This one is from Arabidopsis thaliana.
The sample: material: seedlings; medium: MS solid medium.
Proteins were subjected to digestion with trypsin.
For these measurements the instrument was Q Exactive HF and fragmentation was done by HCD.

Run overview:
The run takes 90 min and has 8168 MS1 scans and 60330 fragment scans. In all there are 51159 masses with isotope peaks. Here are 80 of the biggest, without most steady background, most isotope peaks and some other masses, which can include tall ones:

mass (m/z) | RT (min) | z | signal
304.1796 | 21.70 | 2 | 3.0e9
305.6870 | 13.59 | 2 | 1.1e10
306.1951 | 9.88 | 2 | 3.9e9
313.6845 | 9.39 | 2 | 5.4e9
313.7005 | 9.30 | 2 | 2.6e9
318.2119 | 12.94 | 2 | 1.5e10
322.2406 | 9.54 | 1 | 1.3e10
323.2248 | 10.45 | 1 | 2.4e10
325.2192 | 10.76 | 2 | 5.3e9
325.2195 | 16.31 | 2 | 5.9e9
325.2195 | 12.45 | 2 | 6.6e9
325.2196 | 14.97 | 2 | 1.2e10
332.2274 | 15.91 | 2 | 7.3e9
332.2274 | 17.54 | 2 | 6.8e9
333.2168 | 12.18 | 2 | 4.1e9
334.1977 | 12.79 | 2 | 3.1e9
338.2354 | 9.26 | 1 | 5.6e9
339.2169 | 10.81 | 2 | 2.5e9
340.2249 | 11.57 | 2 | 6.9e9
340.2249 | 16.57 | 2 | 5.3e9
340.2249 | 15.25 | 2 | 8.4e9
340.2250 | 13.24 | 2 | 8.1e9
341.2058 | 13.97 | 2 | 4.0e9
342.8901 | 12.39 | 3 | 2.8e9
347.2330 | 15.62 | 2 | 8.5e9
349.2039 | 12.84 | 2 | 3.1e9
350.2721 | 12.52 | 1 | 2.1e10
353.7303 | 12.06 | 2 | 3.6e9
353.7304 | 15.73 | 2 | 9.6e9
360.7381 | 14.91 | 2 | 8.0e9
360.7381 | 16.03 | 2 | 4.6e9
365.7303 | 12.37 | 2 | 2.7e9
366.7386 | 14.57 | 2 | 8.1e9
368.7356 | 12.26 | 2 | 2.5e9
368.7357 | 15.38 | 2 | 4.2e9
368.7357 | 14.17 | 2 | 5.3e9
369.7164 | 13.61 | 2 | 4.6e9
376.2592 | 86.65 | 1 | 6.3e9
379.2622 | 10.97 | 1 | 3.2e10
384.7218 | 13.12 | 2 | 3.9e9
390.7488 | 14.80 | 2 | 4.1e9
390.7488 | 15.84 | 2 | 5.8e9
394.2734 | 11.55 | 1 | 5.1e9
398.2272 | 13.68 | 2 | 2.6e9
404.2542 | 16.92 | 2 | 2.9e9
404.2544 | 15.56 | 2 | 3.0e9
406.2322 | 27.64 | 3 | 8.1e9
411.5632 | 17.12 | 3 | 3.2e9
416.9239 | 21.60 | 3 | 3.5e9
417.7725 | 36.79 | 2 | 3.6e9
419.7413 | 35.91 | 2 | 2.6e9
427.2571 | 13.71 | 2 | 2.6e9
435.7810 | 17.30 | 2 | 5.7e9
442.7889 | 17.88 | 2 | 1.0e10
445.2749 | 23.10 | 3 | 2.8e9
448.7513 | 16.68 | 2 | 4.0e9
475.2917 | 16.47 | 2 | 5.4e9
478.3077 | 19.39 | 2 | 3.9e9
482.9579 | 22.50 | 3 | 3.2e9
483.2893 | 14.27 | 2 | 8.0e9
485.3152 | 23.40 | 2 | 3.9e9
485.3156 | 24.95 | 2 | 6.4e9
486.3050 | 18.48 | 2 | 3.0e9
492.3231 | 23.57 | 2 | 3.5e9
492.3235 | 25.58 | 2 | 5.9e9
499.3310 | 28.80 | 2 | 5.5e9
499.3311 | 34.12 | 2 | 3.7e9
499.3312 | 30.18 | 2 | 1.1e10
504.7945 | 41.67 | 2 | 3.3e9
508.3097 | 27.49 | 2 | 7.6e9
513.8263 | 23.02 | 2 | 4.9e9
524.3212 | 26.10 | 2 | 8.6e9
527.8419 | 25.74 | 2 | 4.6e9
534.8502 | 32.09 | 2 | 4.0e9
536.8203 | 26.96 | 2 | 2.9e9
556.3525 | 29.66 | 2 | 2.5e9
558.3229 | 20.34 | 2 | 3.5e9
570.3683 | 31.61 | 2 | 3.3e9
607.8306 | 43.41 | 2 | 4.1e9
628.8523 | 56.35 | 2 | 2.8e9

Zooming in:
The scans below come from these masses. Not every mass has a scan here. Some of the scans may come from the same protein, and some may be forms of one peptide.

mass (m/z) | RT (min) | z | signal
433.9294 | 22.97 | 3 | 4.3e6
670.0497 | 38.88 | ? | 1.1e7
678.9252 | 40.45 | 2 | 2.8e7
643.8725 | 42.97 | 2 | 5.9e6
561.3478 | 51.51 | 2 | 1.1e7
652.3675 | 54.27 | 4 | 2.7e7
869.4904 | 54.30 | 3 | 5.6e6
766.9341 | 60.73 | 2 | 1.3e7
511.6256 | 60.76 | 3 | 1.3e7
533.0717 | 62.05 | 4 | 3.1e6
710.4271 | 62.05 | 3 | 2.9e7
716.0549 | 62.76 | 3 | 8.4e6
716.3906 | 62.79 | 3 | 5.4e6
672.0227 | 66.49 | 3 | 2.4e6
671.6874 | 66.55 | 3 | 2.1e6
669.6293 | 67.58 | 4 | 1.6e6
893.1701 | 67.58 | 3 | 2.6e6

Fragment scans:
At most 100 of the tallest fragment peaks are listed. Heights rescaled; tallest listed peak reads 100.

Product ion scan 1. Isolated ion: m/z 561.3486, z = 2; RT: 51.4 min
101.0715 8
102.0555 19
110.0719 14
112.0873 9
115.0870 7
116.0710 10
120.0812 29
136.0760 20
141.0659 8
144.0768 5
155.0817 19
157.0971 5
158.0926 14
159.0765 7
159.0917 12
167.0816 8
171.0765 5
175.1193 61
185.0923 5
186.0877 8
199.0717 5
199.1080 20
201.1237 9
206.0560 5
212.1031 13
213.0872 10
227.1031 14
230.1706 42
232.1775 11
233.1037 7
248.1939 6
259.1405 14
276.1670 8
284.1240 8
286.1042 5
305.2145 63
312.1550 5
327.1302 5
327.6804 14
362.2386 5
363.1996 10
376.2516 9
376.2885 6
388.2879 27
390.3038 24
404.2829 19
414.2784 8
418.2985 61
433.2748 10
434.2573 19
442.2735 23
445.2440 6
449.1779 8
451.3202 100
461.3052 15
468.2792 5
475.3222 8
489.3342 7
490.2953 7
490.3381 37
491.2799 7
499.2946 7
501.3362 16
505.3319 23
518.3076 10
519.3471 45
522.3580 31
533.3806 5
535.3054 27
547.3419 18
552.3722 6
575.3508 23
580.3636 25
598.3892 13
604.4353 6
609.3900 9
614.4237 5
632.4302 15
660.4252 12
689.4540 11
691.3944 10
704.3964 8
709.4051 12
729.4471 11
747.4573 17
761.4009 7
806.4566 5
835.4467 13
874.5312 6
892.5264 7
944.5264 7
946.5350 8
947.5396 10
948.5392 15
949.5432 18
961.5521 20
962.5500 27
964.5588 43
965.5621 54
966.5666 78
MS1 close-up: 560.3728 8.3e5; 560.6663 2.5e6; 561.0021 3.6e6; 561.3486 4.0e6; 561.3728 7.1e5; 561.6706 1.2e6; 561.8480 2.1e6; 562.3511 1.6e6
First choice: [TMTpro]-IELSVTR
Match confidence: 98%
From: Isoleucine--tRNA ligase, cytoplasmic (At4g10320, F4JLM5)
Fragment ions: 102.0555 Imm-E | 112.0873 Imm-R-NH3 | 158.0926 y1-NH3 | 175.1193 y1 | 259.1405 y2-NH3 | 276.1670 y2 | 305.2145 tag ion | 390.3038 a1 | 418.2985 b1 | 445.2440 y4-NH3 | 519.3471 a2 | 547.3419 b2 | 575.3508 y5 | 632.4302 a3 | 660.4252 b3 | 704.3964 y6 | 729.4471 b4-H2O | 747.4573 b4

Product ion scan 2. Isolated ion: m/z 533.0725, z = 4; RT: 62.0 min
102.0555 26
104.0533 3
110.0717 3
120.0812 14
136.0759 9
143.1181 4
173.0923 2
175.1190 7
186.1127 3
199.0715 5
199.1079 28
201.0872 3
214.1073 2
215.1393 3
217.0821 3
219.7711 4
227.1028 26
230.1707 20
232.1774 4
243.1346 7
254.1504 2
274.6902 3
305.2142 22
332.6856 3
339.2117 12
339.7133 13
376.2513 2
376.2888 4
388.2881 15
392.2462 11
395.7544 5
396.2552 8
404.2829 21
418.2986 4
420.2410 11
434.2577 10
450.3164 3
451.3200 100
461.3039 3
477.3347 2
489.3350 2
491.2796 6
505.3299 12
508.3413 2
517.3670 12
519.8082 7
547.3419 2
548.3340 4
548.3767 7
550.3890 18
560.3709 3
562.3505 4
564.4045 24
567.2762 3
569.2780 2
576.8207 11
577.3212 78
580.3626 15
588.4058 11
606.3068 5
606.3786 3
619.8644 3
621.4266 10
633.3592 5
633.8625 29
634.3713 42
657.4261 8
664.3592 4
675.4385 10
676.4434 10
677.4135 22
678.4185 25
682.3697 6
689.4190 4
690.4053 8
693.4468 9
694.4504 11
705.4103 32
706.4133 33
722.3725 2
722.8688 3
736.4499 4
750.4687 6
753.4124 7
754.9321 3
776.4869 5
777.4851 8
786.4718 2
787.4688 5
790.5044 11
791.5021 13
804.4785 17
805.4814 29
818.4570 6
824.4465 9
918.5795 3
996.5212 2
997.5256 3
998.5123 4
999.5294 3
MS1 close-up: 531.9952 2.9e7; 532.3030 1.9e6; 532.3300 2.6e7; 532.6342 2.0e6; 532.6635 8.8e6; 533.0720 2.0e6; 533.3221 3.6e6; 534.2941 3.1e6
First choice: [TMTpro]-DADK[TMTpro]DIIEAVK[TMTpro]
Match confidence: 99%
From: Isoleucine--tRNA ligase, cytoplasmic (At4g10320, F4JLM5)
Fragment ions: 102.0555 Imm-E | 305.2142 tag ion | 392.2462 a1 | 420.2410 b1 | 451.3200 y1 | 491.2796 b2 | 519.8082 b4++ | 550.3890 y2 | 577.3212 b5++ | 606.3068 b3 | 621.4266 y3 | 633.8625 b6++ | 690.4053 b7++ | 750.4687 y4 | 754.9321 b8++

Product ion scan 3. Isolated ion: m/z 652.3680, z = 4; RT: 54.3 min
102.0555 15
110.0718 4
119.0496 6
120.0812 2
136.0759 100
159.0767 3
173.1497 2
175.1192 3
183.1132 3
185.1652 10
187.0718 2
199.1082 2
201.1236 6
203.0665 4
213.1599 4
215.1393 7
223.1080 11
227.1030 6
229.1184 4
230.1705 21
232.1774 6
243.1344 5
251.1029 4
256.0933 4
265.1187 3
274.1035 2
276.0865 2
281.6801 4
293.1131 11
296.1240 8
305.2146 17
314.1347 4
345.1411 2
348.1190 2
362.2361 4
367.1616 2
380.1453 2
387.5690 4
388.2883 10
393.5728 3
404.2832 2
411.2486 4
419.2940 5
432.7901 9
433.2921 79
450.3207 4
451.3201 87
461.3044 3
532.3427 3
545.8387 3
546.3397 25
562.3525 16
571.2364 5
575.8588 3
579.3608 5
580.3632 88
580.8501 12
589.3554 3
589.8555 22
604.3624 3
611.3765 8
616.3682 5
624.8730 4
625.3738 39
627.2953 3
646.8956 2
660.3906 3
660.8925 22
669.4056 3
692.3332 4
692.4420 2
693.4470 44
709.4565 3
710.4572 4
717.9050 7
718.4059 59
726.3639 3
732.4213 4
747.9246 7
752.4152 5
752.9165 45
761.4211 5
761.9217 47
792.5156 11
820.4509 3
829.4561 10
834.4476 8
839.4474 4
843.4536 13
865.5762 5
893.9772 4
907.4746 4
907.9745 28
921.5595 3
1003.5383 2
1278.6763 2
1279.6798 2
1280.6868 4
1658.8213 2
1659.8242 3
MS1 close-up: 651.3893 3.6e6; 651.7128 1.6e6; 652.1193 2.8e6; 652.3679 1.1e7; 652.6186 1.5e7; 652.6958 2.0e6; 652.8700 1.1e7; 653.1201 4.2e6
First choice: [TMTpro]-GAK[TMTpro]PESAADSYEVLEK[TMTpro]
Match confidence: 99%
From: Isoleucine--tRNA ligase, cytoplasmic (At4g10320, F4JLM5)
Fragment ions: 102.0555 Imm-E | 136.0759 Imm-Y | 159.0767 internal SA | 185.1652 internal VL-CO | 187.0718 internal AD | 199.1082 internal PE-CO | 201.1236 internal EV-CO | 203.0665 internal DS | 213.1599 internal VL | 215.1393 internal LE-CO | 223.1080 internal SY-CO | 227.1030 internal PE | 229.1184 internal EV | 243.1344 internal LE | 251.1029 internal SY | 256.0933 internal ADS-H2O | 265.1187 internal YE-CO | 274.1035 internal ADS | 281.6801 y2-H2O++ | 293.1131 internal YE | 296.1240 internal PES-H2O | 305.2146 tag ion | 314.1347 internal PES | 345.1411 internal SAAD | 362.2361 b1 | 380.1453 internal SYE | 433.2921 b3++ | 451.3201 y1 | 546.3397 b5++ | 562.3525 y2-H2O | 571.2364 internal PESAAD | 580.3632 y2 | 580.8501 b6-H2O++ | 589.8555 b6++ | 616.3682 b7-H2O++ | 625.3738 b7++ | 660.8925 b8++ | 693.4470 y3 | 718.4059 b9++ | 752.9165 b10-H2O++ | 761.9217 b10++ | 792.5156 y4 | 834.4476 b11-H2O++ | 843.4536 b11++ | 865.5762 b3 | 907.9745 b12++ | 921.5595 y5

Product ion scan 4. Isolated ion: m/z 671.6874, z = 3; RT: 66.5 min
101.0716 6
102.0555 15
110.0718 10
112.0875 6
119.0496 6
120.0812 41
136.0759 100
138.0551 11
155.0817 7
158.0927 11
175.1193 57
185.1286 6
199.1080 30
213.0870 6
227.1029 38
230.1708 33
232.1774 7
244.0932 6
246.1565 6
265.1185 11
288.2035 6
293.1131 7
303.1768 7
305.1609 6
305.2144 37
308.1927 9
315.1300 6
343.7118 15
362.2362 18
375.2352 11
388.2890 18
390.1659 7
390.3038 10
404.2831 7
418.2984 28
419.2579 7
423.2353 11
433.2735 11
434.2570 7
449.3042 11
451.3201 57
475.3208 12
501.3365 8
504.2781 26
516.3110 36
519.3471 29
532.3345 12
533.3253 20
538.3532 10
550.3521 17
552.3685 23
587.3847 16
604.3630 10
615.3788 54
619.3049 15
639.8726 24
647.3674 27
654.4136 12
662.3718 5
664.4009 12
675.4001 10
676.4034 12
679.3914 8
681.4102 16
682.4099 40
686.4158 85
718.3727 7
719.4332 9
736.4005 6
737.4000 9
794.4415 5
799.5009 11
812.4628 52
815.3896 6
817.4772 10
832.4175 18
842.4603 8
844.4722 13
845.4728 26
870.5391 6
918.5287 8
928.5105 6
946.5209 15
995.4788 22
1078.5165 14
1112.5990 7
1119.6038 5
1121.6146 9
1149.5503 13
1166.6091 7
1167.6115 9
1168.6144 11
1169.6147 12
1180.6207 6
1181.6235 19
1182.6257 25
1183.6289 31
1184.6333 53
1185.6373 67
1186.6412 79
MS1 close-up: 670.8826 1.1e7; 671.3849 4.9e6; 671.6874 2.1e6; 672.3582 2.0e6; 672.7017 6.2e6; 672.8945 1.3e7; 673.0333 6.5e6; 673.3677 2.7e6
First choice: [TMTpro]-GPGVALAM[Oxidation]YNVDESIR with an M+1 precursor
Match confidence: 99%
From: Isocitrate dehydrogenase [NADP], chloroplastic/mitochondrial (At5g14590, Q8LPJ5)
Fragment ions: 102.0555 Imm-E | 112.0875 Imm-R-NH3 | 136.0759 Imm-Y | 158.0927 y1-NH3 | 175.1193 y1 | 288.2035 y2 | 305.2144 tag ion | 362.2362 b1 | 375.2352 y3 | 504.2781 y4 | 516.3110 b3 | 587.3847 a4 | 615.3788 b4 | 619.3049 y5 | 686.4158 b5 | 718.3727 y6 | 799.5009 b6 | 815.3896 y7-NH3 | 832.4175 y7 | 870.5391 b7 | 995.4788 y8 | 1078.5165 y9-CH4SO | 1149.5503 y10-CH4SO

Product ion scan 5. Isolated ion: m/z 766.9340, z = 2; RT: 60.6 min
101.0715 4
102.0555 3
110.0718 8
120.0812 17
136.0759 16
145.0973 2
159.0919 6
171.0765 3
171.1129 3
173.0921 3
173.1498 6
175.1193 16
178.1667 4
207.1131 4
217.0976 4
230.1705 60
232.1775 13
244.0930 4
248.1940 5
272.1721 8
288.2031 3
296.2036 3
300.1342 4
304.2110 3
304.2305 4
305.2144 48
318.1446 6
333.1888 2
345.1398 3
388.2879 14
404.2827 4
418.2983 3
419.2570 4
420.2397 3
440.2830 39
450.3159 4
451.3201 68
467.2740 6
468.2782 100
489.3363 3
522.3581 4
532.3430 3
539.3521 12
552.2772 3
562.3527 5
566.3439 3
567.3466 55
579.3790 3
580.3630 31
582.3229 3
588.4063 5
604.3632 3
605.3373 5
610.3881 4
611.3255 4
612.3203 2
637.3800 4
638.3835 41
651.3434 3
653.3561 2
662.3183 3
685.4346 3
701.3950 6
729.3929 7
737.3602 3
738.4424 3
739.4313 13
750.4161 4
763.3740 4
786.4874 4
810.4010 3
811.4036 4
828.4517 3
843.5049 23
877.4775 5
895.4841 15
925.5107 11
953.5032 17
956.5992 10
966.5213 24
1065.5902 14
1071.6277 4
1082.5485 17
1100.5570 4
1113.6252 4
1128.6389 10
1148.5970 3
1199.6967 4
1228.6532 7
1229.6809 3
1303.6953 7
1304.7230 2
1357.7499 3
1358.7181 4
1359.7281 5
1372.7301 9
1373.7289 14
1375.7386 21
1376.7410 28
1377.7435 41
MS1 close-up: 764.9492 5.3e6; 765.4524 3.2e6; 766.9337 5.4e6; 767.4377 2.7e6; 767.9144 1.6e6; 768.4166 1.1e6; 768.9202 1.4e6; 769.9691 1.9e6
First choice: [TMTpro]-YVAEWEK[TMTpro]
Match confidence: 80%
From: Isoleucine--tRNA ligase, cytoplasmic (At4g10320, F4JLM5), if the peptide is right
Fragment ions: 102.0555 Imm-E | 136.0759 Imm-Y | 159.0919 Imm-W | 171.1129 internal VA | 305.2144 tag ion | 440.2830 a1 | 451.3201 y1 | 468.2782 b1 | 539.3521 a2 | 562.3527 y2-H2O | 567.3466 b2 | 580.3630 y2 | 610.3881 a3 | 638.3835 b3 | 877.4775 y4-H2O | 895.4841 y4 | 925.5107 a5 | 953.5032 b5 | 966.5213 y5 | 1065.5902 y6 | 1082.5485 b6

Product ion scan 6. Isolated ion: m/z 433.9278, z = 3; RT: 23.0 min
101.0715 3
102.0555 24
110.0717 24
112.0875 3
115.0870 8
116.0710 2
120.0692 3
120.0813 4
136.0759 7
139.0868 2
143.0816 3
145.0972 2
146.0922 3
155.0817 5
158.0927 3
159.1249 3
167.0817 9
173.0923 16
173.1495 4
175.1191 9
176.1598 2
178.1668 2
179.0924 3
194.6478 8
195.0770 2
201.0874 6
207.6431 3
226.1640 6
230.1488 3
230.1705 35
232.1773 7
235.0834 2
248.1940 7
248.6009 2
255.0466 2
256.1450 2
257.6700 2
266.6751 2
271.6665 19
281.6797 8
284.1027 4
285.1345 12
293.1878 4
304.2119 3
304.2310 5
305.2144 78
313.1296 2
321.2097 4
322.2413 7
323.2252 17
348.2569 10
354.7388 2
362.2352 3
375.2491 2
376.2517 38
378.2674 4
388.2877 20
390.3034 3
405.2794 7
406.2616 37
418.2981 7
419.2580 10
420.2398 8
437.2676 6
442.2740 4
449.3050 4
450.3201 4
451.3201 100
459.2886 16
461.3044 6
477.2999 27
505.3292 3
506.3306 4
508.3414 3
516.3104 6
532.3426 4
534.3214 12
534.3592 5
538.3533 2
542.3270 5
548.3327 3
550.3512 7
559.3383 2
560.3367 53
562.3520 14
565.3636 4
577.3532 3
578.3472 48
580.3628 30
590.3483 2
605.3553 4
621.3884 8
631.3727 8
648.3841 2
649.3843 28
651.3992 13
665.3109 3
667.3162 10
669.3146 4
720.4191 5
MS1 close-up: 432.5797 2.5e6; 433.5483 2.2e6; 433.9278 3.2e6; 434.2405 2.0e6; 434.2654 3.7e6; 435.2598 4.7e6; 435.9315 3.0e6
First choice: [TMTpro]-VGTSAEK[TMTpro]
Match confidence: 40%
From: Uncharacterized protein F7M19_90 (F7M19_90, Q9M253), if the peptide is right
Fragment ions: 102.0555 Imm-E | 226.1640 y1++ | 281.6797 y2-H2O++ | 305.2144 tag ion | 420.2398 y5++ | 451.3201 y1 | 461.3044 b2 | 534.3592 a3 | 562.3520 b3 | 580.3628 y2 | 621.3884 a4 | 631.3727 b4-H2O | 649.3843 b4 | 651.3992 y3 | 720.4191 b5

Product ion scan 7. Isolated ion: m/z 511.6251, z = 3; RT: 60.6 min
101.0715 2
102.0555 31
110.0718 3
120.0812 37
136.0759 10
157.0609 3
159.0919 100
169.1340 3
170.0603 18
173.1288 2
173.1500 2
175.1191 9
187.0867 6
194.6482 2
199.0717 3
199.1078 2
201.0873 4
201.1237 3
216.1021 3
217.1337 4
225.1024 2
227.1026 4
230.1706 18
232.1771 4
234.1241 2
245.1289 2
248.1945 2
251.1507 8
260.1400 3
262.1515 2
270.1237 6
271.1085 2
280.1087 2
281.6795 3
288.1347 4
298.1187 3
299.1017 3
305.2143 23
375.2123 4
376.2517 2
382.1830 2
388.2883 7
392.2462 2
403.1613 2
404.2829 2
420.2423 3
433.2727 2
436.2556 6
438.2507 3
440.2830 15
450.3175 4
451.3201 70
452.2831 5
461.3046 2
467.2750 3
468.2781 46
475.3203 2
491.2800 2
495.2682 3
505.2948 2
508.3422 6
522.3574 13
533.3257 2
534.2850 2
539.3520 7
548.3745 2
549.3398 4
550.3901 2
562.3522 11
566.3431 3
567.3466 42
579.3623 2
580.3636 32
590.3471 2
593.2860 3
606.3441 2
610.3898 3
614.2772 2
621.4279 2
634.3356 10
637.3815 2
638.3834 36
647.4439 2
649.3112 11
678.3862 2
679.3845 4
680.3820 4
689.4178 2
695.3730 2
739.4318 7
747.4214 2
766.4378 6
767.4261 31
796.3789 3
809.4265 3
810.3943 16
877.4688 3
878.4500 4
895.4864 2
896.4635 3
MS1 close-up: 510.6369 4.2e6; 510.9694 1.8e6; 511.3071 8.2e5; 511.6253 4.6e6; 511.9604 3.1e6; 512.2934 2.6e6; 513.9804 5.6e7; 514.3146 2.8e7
First choice: [TMTpro]-YVAEWEK[TMTpro]
Match confidence: 98%
From: Isoleucine--tRNA ligase, cytoplasmic (At4g10320, F4JLM5)
Fragment ions: 102.0555 Imm-E | 136.0759 Imm-Y | 159.0919 Imm-W | 201.0873 internal AE | 281.6795 y2-H2O++ | 305.2143 tag ion | 375.2123 y3-NH3++ | 440.2830 a1 | 451.3201 y1 | 468.2781 b1 | 539.3520 a2 | 549.3398 b2-H2O | 562.3522 y2-H2O | 567.3466 b2 | 580.3636 y2 | 610.3898 a3 | 638.3834 b3 | 739.4318 a4 | 766.4378 y3 | 767.4261 b4 | 877.4688 y4-H2O | 878.4500 y4-NH3 | 895.4864 y4

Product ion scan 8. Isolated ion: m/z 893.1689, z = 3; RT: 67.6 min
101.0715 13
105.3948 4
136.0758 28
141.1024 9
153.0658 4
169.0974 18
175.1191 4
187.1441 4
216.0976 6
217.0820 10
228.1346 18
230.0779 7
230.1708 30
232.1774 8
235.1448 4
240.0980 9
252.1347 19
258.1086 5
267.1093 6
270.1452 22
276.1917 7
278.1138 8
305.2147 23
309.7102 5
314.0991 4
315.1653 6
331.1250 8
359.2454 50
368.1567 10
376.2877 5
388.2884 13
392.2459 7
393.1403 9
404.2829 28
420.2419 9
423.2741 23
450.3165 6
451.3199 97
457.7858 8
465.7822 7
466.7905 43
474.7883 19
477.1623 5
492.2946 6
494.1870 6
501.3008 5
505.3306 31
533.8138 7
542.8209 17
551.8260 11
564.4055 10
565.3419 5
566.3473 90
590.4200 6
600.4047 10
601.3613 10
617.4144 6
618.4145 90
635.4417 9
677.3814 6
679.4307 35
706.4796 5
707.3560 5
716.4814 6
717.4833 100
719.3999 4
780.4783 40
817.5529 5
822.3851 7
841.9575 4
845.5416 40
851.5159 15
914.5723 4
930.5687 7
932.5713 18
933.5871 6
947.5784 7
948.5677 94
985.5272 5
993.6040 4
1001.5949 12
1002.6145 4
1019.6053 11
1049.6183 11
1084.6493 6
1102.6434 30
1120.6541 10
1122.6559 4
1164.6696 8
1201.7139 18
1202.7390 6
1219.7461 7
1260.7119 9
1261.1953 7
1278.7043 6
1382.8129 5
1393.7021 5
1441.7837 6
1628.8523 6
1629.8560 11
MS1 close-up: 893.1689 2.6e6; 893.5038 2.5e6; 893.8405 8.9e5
First choice: [TMTpro]-DATDDK[TMTpro]VTVESAEAALK[TMTpro] with an M+2 precursor
Match confidence: 99%
From: Isocitrate dehydrogenase [NADP], chloroplastic/mitochondrial (At5g14590, Q8LPJ5)
Fragment ions: 305.2147 tag ion | 309.7102 y3-NH3++ | 392.2459 a1 | 420.2419 b1 | 451.3199 y1 | 564.4055 y2 | 618.4145 y3-NH3 | 635.4417 y3 | 677.3814 b7++ | 706.4796 y4 | 707.3560 b4 | 719.3999 b8-NH3++ | 822.3851 b5 | 841.9575 b10++ | 985.5272 b13++ | 993.6040 y7

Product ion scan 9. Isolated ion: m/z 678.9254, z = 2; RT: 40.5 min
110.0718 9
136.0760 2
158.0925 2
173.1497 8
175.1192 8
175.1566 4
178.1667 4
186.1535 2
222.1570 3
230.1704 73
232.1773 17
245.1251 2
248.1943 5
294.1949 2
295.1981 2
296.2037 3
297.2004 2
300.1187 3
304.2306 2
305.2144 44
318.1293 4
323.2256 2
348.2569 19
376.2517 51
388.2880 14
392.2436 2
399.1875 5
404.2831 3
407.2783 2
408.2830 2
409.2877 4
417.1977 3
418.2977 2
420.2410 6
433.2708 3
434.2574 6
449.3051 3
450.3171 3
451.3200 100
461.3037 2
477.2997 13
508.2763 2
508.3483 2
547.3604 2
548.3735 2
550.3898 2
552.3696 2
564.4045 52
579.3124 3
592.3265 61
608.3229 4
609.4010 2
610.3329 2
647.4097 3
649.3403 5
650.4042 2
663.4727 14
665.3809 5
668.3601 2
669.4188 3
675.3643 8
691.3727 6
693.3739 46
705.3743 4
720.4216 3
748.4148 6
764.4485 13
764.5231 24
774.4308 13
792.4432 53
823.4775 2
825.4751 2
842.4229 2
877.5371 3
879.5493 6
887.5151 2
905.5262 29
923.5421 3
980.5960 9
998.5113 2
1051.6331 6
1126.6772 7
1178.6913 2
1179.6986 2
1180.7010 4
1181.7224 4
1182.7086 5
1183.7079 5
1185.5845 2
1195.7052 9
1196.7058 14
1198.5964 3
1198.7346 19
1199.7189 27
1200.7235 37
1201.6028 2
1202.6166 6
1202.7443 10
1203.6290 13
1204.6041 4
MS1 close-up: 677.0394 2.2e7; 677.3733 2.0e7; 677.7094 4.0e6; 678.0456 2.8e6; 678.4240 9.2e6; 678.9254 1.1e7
First choice: [TMTpro]-ATDTVIK[TMTpro] with an M+1 precursor
Match confidence: 99%
From: Isocitrate dehydrogenase [NADP], chloroplastic/mitochondrial (At5g14590, Q8LPJ5)
Fragment ions: 300.1187 internal TDT-H2O | 305.2144 tag ion | 318.1293 internal TDT | 348.2569 a1 | 376.2517 b1 | 417.1977 internal TDTV | 449.3051 a2 | 451.3200 y1 | 477.2997 b2 | 564.4045 y2 | 592.3265 b3 | 663.4727 y3 | 665.3809 a4 | 669.4188 prec-H2O++ | 675.3643 b4-H2O | 693.3739 b4 | 764.4485 a5 | 764.5231 y4 | 774.4308 b5-H2O | 792.4432 b5 | 877.5371 a6 | 879.5493 y5 | 887.5151 b6-H2O | 905.5262 b6 | 980.5960 y6

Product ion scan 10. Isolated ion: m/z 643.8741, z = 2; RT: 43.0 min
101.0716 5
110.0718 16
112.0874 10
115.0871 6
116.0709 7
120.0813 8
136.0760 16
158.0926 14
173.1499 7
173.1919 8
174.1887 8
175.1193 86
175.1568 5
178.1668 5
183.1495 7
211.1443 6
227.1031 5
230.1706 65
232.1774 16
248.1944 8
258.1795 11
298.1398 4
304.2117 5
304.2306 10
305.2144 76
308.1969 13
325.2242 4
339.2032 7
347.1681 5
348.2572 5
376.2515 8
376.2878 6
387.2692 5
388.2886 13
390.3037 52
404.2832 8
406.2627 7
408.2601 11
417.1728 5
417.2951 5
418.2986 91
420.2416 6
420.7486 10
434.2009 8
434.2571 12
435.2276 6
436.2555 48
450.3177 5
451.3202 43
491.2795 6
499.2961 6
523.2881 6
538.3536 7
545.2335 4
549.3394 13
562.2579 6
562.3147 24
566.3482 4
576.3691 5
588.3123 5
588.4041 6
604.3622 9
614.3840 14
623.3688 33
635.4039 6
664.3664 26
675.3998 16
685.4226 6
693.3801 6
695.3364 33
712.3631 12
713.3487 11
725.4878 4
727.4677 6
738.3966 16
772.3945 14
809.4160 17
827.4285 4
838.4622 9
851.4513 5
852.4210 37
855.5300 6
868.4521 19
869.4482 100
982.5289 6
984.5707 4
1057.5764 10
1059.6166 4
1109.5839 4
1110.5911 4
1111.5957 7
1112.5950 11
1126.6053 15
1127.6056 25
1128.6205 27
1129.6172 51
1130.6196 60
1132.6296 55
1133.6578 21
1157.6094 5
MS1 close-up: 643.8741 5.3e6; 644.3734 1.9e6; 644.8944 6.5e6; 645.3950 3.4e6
First choice: [TMTpro]-LPPIQSGDR
Match confidence: 99%
From: Small ribosomal subunit protein bS18c (rps18, P56807)
Fragment ions: 101.0716 Imm-Q | 112.0874 Imm-R-NH3 | 158.0926 y1-NH3 | 175.1193 y1 | 305.2144 tag ion | 308.1969 internal PPI | 339.2032 internal PIQ | 347.1681 y3 | 390.3037 a1 | 417.1728 y4-NH3 | 418.2986 b1 | 434.2009 y4 | 435.2276 y8++ | 436.2555 internal PPIQ | 523.2881 internal PPIQS | 545.2335 y5-NH3 | 562.2579 y5 | 725.4878 b4 | 772.3945 y7 | 852.4210 y8-NH3 | 869.4482 y8

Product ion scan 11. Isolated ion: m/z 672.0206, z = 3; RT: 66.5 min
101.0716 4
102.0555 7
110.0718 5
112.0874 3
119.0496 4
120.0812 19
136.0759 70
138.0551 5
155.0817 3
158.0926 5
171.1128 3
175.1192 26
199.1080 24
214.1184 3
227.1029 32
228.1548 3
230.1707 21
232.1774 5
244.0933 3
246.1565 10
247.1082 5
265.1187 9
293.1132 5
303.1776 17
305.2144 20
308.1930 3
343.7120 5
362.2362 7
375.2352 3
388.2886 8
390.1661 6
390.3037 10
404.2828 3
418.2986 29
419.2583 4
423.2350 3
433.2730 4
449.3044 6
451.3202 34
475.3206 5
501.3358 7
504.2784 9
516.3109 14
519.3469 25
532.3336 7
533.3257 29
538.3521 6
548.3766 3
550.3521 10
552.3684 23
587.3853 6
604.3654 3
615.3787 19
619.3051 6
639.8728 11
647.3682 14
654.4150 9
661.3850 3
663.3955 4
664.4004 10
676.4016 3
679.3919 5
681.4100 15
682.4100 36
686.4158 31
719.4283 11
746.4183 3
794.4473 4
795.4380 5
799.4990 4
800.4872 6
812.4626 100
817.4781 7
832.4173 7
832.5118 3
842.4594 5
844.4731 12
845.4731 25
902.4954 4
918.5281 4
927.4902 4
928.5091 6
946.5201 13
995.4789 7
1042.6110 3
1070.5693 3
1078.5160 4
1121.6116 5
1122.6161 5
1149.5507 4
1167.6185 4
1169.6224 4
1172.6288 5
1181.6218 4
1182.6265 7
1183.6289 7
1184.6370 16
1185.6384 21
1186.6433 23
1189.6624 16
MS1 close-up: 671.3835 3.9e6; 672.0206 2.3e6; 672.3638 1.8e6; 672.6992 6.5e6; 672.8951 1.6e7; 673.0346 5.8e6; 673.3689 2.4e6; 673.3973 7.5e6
First choice: [TMTpro]-GPGVALAM[Oxidation]YNVDESIR with an M+2 precursor
Match confidence: 99%
From: Isocitrate dehydrogenase [NADP], chloroplastic/mitochondrial (At5g14590, Q8LPJ5)
Fragment ions: 102.0555 Imm-E | 112.0874 Imm-R-NH3 | 136.0759 Imm-Y | 158.0926 y1-NH3 | 175.1192 y1 | 305.2144 tag ion | 362.2362 b1 | 375.2352 y3 | 504.2784 y4 | 516.3109 b3 | 587.3853 a4 | 615.3787 b4 | 619.3051 y5 | 686.4158 b5 | 799.4990 b6 | 832.4173 y7 | 995.4789 y8 | 1078.5160 y9-CH4SO | 1149.5507 y10-CH4SO

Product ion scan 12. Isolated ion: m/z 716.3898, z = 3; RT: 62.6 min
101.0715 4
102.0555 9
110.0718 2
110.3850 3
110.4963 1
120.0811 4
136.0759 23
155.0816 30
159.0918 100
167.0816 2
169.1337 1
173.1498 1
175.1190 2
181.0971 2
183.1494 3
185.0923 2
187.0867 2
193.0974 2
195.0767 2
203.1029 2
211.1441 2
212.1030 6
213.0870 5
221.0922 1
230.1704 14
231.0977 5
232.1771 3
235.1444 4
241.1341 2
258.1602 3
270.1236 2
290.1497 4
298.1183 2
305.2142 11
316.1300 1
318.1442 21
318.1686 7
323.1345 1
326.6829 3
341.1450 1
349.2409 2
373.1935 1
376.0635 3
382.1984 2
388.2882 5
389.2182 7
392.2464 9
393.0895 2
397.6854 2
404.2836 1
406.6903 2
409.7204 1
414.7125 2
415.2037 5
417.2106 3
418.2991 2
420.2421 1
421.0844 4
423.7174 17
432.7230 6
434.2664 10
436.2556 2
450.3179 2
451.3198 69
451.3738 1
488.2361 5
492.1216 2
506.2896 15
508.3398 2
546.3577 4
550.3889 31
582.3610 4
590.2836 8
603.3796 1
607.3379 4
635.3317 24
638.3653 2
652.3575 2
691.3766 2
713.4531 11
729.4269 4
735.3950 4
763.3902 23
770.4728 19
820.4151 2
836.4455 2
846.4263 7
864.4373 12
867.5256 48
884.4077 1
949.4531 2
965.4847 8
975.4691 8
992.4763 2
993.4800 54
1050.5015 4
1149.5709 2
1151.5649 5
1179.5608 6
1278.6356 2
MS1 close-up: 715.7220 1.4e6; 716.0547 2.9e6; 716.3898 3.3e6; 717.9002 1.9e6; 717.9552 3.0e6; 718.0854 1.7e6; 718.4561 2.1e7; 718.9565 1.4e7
First choice: [TMTpro]-SNEQTEWVPGYVK[TMTpro] with an M+2 precursor
Match confidence: 99%
From: Isoleucine--tRNA ligase, cytoplasmic (At4g10320, F4JLM5)
Fragment ions: 101.0715 Imm-Q | 102.0555 Imm-E | 136.0759 Imm-Y | 155.0816 internal PG | 159.0918 Imm-W | 193.0974 internal GY-CO | 203.1029 internal TE-CO | 213.0870 internal TE-H2O | 221.0922 internal GY | 231.0977 internal TE | 298.1183 internal EW-H2O | 305.2142 tag ion | 316.1300 internal EW | 318.1442 internal PGY | 392.2464 b1 | 417.2106 internal VPGY | 434.2664 y5++ | 451.3198 y1 | 506.2896 b2 | 550.3889 y2 | 607.3379 a3 | 635.3317 b3 | 713.4531 y3 | 735.3950 a4 | 763.3902 b4 | 770.4728 y4 | 836.4455 a5 | 846.4263 b5-H2O | 864.4373 b5 | 867.5256 y5 | 965.4847 a6 | 975.4691 b6-H2O | 993.4800 b6 | 1151.5649 a7 | 1179.5608 b7 | 1278.6356 b8

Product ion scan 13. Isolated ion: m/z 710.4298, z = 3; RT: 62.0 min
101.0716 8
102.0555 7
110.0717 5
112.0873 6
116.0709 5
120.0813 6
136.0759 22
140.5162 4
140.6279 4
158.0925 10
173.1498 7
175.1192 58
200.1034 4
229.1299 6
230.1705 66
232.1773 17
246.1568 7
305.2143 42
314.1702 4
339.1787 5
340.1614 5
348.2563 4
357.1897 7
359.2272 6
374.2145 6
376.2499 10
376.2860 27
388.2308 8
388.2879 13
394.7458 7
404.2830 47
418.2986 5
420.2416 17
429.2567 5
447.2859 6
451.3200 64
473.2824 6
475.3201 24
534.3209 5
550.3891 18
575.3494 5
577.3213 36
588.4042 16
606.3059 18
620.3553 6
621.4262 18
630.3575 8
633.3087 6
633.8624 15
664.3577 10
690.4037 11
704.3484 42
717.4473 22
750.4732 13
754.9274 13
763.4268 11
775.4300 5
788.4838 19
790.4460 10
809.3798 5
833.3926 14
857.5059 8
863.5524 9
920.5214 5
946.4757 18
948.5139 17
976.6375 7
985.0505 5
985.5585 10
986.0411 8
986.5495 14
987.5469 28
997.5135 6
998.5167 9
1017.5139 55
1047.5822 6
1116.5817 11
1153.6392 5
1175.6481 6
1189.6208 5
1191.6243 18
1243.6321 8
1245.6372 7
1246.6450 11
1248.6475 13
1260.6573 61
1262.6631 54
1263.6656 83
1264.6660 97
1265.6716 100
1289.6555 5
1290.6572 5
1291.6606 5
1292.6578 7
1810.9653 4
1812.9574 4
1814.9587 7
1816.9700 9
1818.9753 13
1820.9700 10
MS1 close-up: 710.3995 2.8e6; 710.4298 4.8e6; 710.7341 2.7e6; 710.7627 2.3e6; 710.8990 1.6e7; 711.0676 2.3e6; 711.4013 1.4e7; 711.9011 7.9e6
The same neutral mass as scan 2, in a different charge state and at about the same time. Shared peaks include scan 2's b5++, b6++, b7++, b8++, y1, y2, y3 and y4.
First choice: [TMTpro]-DADK[TMTpro]DIIEAVK[TMTpro]
Match confidence: 99%
From: Isoleucine--tRNA ligase, cytoplasmic (At4g10320, F4JLM5)
Fragment ions: 102.0555 Imm-E | 305.2143 tag ion | 420.2416 b1 | 451.3200 y1 | 550.3891 y2 | 577.3213 b5++ | 606.3059 b3 | 621.4262 y3 | 633.8624 b6++ | 690.4037 b7++ | 750.4732 y4 | 754.9274 b8++ | 790.4460 b9++ | 863.5524 y5 | 976.6375 y6 | 1153.6392 b5
Probable co-eluting peptide: [TMTpro]-VALEAC[Carbamidomethyl]VQAR (2+, m/z 710.90): 175.1192 y1 | 246.1568 y2 | 374.2145 y3 | 473.2824 y4 | 475.3201 b2 | 588.4042 b3 | 704.3484 y6 | 717.4473 b4 | 788.4838 b5 | 833.3926 y7 | 946.4757 y8 | 948.5139 b6 | 1017.5139 y9 | 1047.5822 b7 | 1175.6481 b8

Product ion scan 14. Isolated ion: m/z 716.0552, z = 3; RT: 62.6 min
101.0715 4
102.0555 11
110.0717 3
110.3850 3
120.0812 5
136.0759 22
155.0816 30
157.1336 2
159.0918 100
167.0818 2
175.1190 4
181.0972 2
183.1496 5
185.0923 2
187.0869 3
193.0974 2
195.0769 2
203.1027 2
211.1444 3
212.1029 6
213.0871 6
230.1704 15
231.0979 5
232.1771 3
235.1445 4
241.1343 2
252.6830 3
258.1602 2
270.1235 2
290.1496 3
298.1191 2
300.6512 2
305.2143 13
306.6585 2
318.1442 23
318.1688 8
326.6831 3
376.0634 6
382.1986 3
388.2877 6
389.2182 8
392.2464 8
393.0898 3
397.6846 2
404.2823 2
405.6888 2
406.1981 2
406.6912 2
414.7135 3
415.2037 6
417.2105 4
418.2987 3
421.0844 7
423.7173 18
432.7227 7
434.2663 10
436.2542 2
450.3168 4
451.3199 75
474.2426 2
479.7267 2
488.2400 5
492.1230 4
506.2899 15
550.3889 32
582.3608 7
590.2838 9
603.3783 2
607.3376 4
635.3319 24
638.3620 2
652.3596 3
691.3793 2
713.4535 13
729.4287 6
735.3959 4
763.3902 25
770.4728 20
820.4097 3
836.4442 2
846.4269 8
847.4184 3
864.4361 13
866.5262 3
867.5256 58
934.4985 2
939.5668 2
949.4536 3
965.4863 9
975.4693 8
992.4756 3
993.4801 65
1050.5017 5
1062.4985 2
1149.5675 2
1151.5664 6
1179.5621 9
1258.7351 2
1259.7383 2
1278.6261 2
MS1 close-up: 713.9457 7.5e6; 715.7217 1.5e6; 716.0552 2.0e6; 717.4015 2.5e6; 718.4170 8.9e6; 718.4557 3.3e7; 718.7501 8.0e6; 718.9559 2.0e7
First choice: [TMTpro]-SNEQTEWVPGYVK[TMTpro] with an M+1 precursor
Match confidence: 99%
From: Isoleucine--tRNA ligase, cytoplasmic (At4g10320, F4JLM5)
Fragment ions: 101.0715 Imm-Q | 102.0555 Imm-E | 136.0759 Imm-Y | 155.0816 internal PG | 159.0918 Imm-W | 203.1027 internal TE-CO | 213.0871 internal TE-H2O | 231.0979 internal TE | 305.2143 tag ion | 318.1442 internal PGY | 392.2464 b1 | 417.2105 internal VPGY | 434.2663 y5++ | 451.3199 y1 | 506.2899 b2 | 550.3889 y2 | 607.3376 a3 | 635.3319 b3 | 713.4535 y3 | 735.3959 a4 | 763.3902 b4 | 770.4728 y4 | 836.4442 a5 | 846.4269 b5-H2O | 847.4184 b5-NH3 | 864.4361 b5 | 867.5256 y5 | 965.4863 a6 | 975.4693 b6-H2O | 993.4801 b6 | 1151.5664 a7 | 1179.5621 b7 | 1278.6261 b8

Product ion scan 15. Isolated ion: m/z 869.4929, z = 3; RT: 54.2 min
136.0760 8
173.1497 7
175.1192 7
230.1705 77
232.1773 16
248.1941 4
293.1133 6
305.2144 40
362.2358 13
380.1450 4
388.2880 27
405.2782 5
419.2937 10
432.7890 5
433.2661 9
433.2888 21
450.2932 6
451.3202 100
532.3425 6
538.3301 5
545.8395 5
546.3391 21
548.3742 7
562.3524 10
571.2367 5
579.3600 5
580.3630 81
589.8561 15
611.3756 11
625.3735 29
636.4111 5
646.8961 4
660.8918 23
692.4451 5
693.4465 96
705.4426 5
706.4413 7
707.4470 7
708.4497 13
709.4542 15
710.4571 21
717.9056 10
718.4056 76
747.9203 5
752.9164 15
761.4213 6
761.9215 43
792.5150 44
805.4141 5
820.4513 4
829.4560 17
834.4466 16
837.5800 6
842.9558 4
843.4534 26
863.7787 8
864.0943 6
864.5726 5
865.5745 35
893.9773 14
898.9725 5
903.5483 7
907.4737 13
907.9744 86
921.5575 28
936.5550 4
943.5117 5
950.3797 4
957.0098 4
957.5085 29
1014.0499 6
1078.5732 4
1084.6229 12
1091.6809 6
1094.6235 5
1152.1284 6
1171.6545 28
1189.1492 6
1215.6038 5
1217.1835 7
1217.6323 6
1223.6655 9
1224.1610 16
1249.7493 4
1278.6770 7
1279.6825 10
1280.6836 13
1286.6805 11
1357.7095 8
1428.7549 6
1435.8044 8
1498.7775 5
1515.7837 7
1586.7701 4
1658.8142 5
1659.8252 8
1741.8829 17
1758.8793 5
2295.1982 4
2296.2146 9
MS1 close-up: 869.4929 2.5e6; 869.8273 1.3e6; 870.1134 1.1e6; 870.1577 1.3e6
Same neutral mass as scan 3, at another charge and at about the same time. Recurring here: scan 3's b10++, b11++, b12++, y1, y2, y3, y4 and y5.
First choice: [TMTpro]-GAK[TMTpro]PESAADSYEVLEK[TMTpro]
Match confidence: 99%
From: Isoleucine--tRNA ligase, cytoplasmic (At4g10320, F4JLM5)
Fragment ions: 136.0760 Imm-Y | 293.1133 internal YE | 305.2144 tag ion | 362.2358 b1 | 380.1450 internal SYE | 405.2782 a2 | 433.2888 b3++ | 451.3202 y1 | 546.3391 b5++ | 562.3524 y2-H2O | 571.2367 internal PESAAD | 580.3630 y2 | 589.8561 b6++ | 625.3735 b7++ | 660.8918 b8++ | 693.4465 y3 | 718.4056 b9++ | 752.9164 b10-H2O++ | 761.9215 b10++ | 792.5150 y4 | 834.4466 b11-H2O++ | 837.5800 a3 | 843.4534 b11++ | 865.5745 b3 | 898.9725 b12-H2O++ | 903.5483 y5-H2O | 907.9744 b12++ | 921.5575 y5 | 957.5085 b13++ | 1014.0499 b14++ | 1078.5732 b15++ | 1084.6229 y6 | 1171.6545 y7 | 1249.7493 b7 | 1286.6805 y8 | 1357.7095 y9 | 1428.7549 y10 | 1435.8044 b9 | 1515.7837 y11 | 1741.8829 y13

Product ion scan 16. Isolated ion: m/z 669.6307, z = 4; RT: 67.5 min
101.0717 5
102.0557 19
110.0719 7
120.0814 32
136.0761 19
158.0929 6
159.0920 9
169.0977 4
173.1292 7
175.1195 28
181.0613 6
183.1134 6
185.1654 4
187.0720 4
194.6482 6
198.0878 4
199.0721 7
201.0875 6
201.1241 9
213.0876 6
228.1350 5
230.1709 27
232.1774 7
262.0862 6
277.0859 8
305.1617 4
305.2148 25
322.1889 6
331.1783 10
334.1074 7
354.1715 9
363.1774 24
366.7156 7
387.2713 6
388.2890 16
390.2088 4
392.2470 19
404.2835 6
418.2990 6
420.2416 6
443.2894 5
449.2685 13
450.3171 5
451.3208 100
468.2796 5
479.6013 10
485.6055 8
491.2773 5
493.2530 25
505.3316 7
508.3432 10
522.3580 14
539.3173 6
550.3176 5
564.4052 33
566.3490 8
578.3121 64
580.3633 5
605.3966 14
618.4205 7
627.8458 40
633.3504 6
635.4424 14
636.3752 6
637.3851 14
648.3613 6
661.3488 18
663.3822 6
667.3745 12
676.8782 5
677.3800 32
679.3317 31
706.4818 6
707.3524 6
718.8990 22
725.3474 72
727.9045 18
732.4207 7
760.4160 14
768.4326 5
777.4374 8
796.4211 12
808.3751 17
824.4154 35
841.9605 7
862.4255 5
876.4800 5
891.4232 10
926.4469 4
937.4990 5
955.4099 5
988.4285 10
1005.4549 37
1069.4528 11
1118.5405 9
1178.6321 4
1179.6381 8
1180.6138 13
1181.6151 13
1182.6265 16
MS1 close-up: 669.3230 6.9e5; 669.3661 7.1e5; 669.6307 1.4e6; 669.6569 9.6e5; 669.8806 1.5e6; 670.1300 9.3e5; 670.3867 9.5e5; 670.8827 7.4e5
First choice: [TMTpro]-DATDDK[TMTpro]VTVESAEAALK[TMTpro]
Match confidence: 99%
From: Isocitrate dehydrogenase [NADP], chloroplastic/mitochondrial (At5g14590, Q8LPJ5)
Fragment ions: 102.0557 Imm-E | 305.2148 tag ion | 392.2470 a1 | 420.2416 b1 | 451.3208 y1 | 491.2773 b2 | 564.4052 y2 | 618.4205 y3-NH3 | 627.8458 b6++ | 635.4424 y3 | 677.3800 b7++ | 706.4818 y4 | 707.3524 b4 | 718.8990 b8-H2O++ | 727.9045 b8++ | 768.4326 b9-H2O++ | 777.4374 b9++ | 841.9605 b10++
Probable co-eluting peptide: [TMTpro]-SGEM[Oxidation]VINM[Oxidation]EWGNFR (3+, m/z 669.32): 175.1195 y1 | 322.1889 y2 | 449.2685 b2 | 493.2530 y4 | 578.3121 b3 | 679.3317 y5 | 725.3474 b4 | 808.3751 y6 | 824.4154 b5 | 937.4990 b6 | 955.4099 y7 | 1069.4528 y8

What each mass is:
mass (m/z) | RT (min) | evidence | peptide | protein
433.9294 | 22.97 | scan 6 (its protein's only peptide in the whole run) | [TMTpro]-VGTSAEK[TMTpro] (only a guess) | Uncharacterized protein F7M19_90 (Q9M253), if the peptide is right (rests on one peptide)
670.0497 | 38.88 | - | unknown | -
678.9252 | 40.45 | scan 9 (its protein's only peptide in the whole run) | [TMTpro]-ATDTVIK[TMTpro] with an M+1 precursor | At5g14590 (rests on one peptide)
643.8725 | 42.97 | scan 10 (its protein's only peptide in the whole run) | [TMTpro]-LPPIQSGDR | rps18 (rests on one peptide)
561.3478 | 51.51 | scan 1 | [TMTpro]-IELSVTR | At4g10320
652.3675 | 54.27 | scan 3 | [TMTpro]-GAK[TMTpro]PESAADSYEVLEK[TMTpro] | At4g10320
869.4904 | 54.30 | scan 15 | [TMTpro]-GAK[TMTpro]PESAADSYEVLEK[TMTpro] | At4g10320
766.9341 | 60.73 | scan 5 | [TMTpro]-YVAEWEK[TMTpro] (uncertain) | At4g10320, if the peptide is right
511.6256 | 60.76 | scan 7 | [TMTpro]-YVAEWEK[TMTpro] | At4g10320
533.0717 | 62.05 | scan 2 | [TMTpro]-DADK[TMTpro]DIIEAVK[TMTpro] | At4g10320
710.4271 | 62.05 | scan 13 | [TMTpro]-DADK[TMTpro]DIIEAVK[TMTpro] | At4g10320
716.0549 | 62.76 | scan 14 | [TMTpro]-SNEQTEWVPGYVK[TMTpro] with an M+1 precursor | At4g10320
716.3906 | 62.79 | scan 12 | [TMTpro]-SNEQTEWVPGYVK[TMTpro] with an M+2 precursor | At4g10320
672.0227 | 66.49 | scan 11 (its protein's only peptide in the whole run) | [TMTpro]-GPGVALAM[Oxidation]YNVDESIR with an M+2 precursor | At5g14590 (rests on one peptide)
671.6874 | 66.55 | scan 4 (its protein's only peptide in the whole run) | [TMTpro]-GPGVALAM[Oxidation]YNVDESIR with an M+1 precursor | At5g14590 (rests on one peptide)
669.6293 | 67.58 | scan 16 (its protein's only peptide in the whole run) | [TMTpro]-DATDDK[TMTpro]VTVESAEAALK[TMTpro] | At5g14590 (rests on one peptide)
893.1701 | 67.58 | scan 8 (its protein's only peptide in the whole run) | [TMTpro]-DATDDK[TMTpro]VTVESAEAALK[TMTpro] with an M+2 precursor | At5g14590 (rests on one peptide)

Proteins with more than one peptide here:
- Scans 1, 2, 3, 7, 12, 13, 14 and 15: 5 peptides of Isoleucine--tRNA ligase, cytoplasmic (At4g10320, F4JLM5). These scans cover residues 128-134, 294-309, 402-412, 459-471 and 843-849 of its 1190 residues. Scan 5 may belong here too.
- Scans 4, 8, 9, 11 and 16: 3 peptides of Isocitrate dehydrogenase [NADP], chloroplastic/mitochondrial (At5g14590, Q8LPJ5). These scans cover residues 122-138, 213-219 and 246-261 of its 485 residues.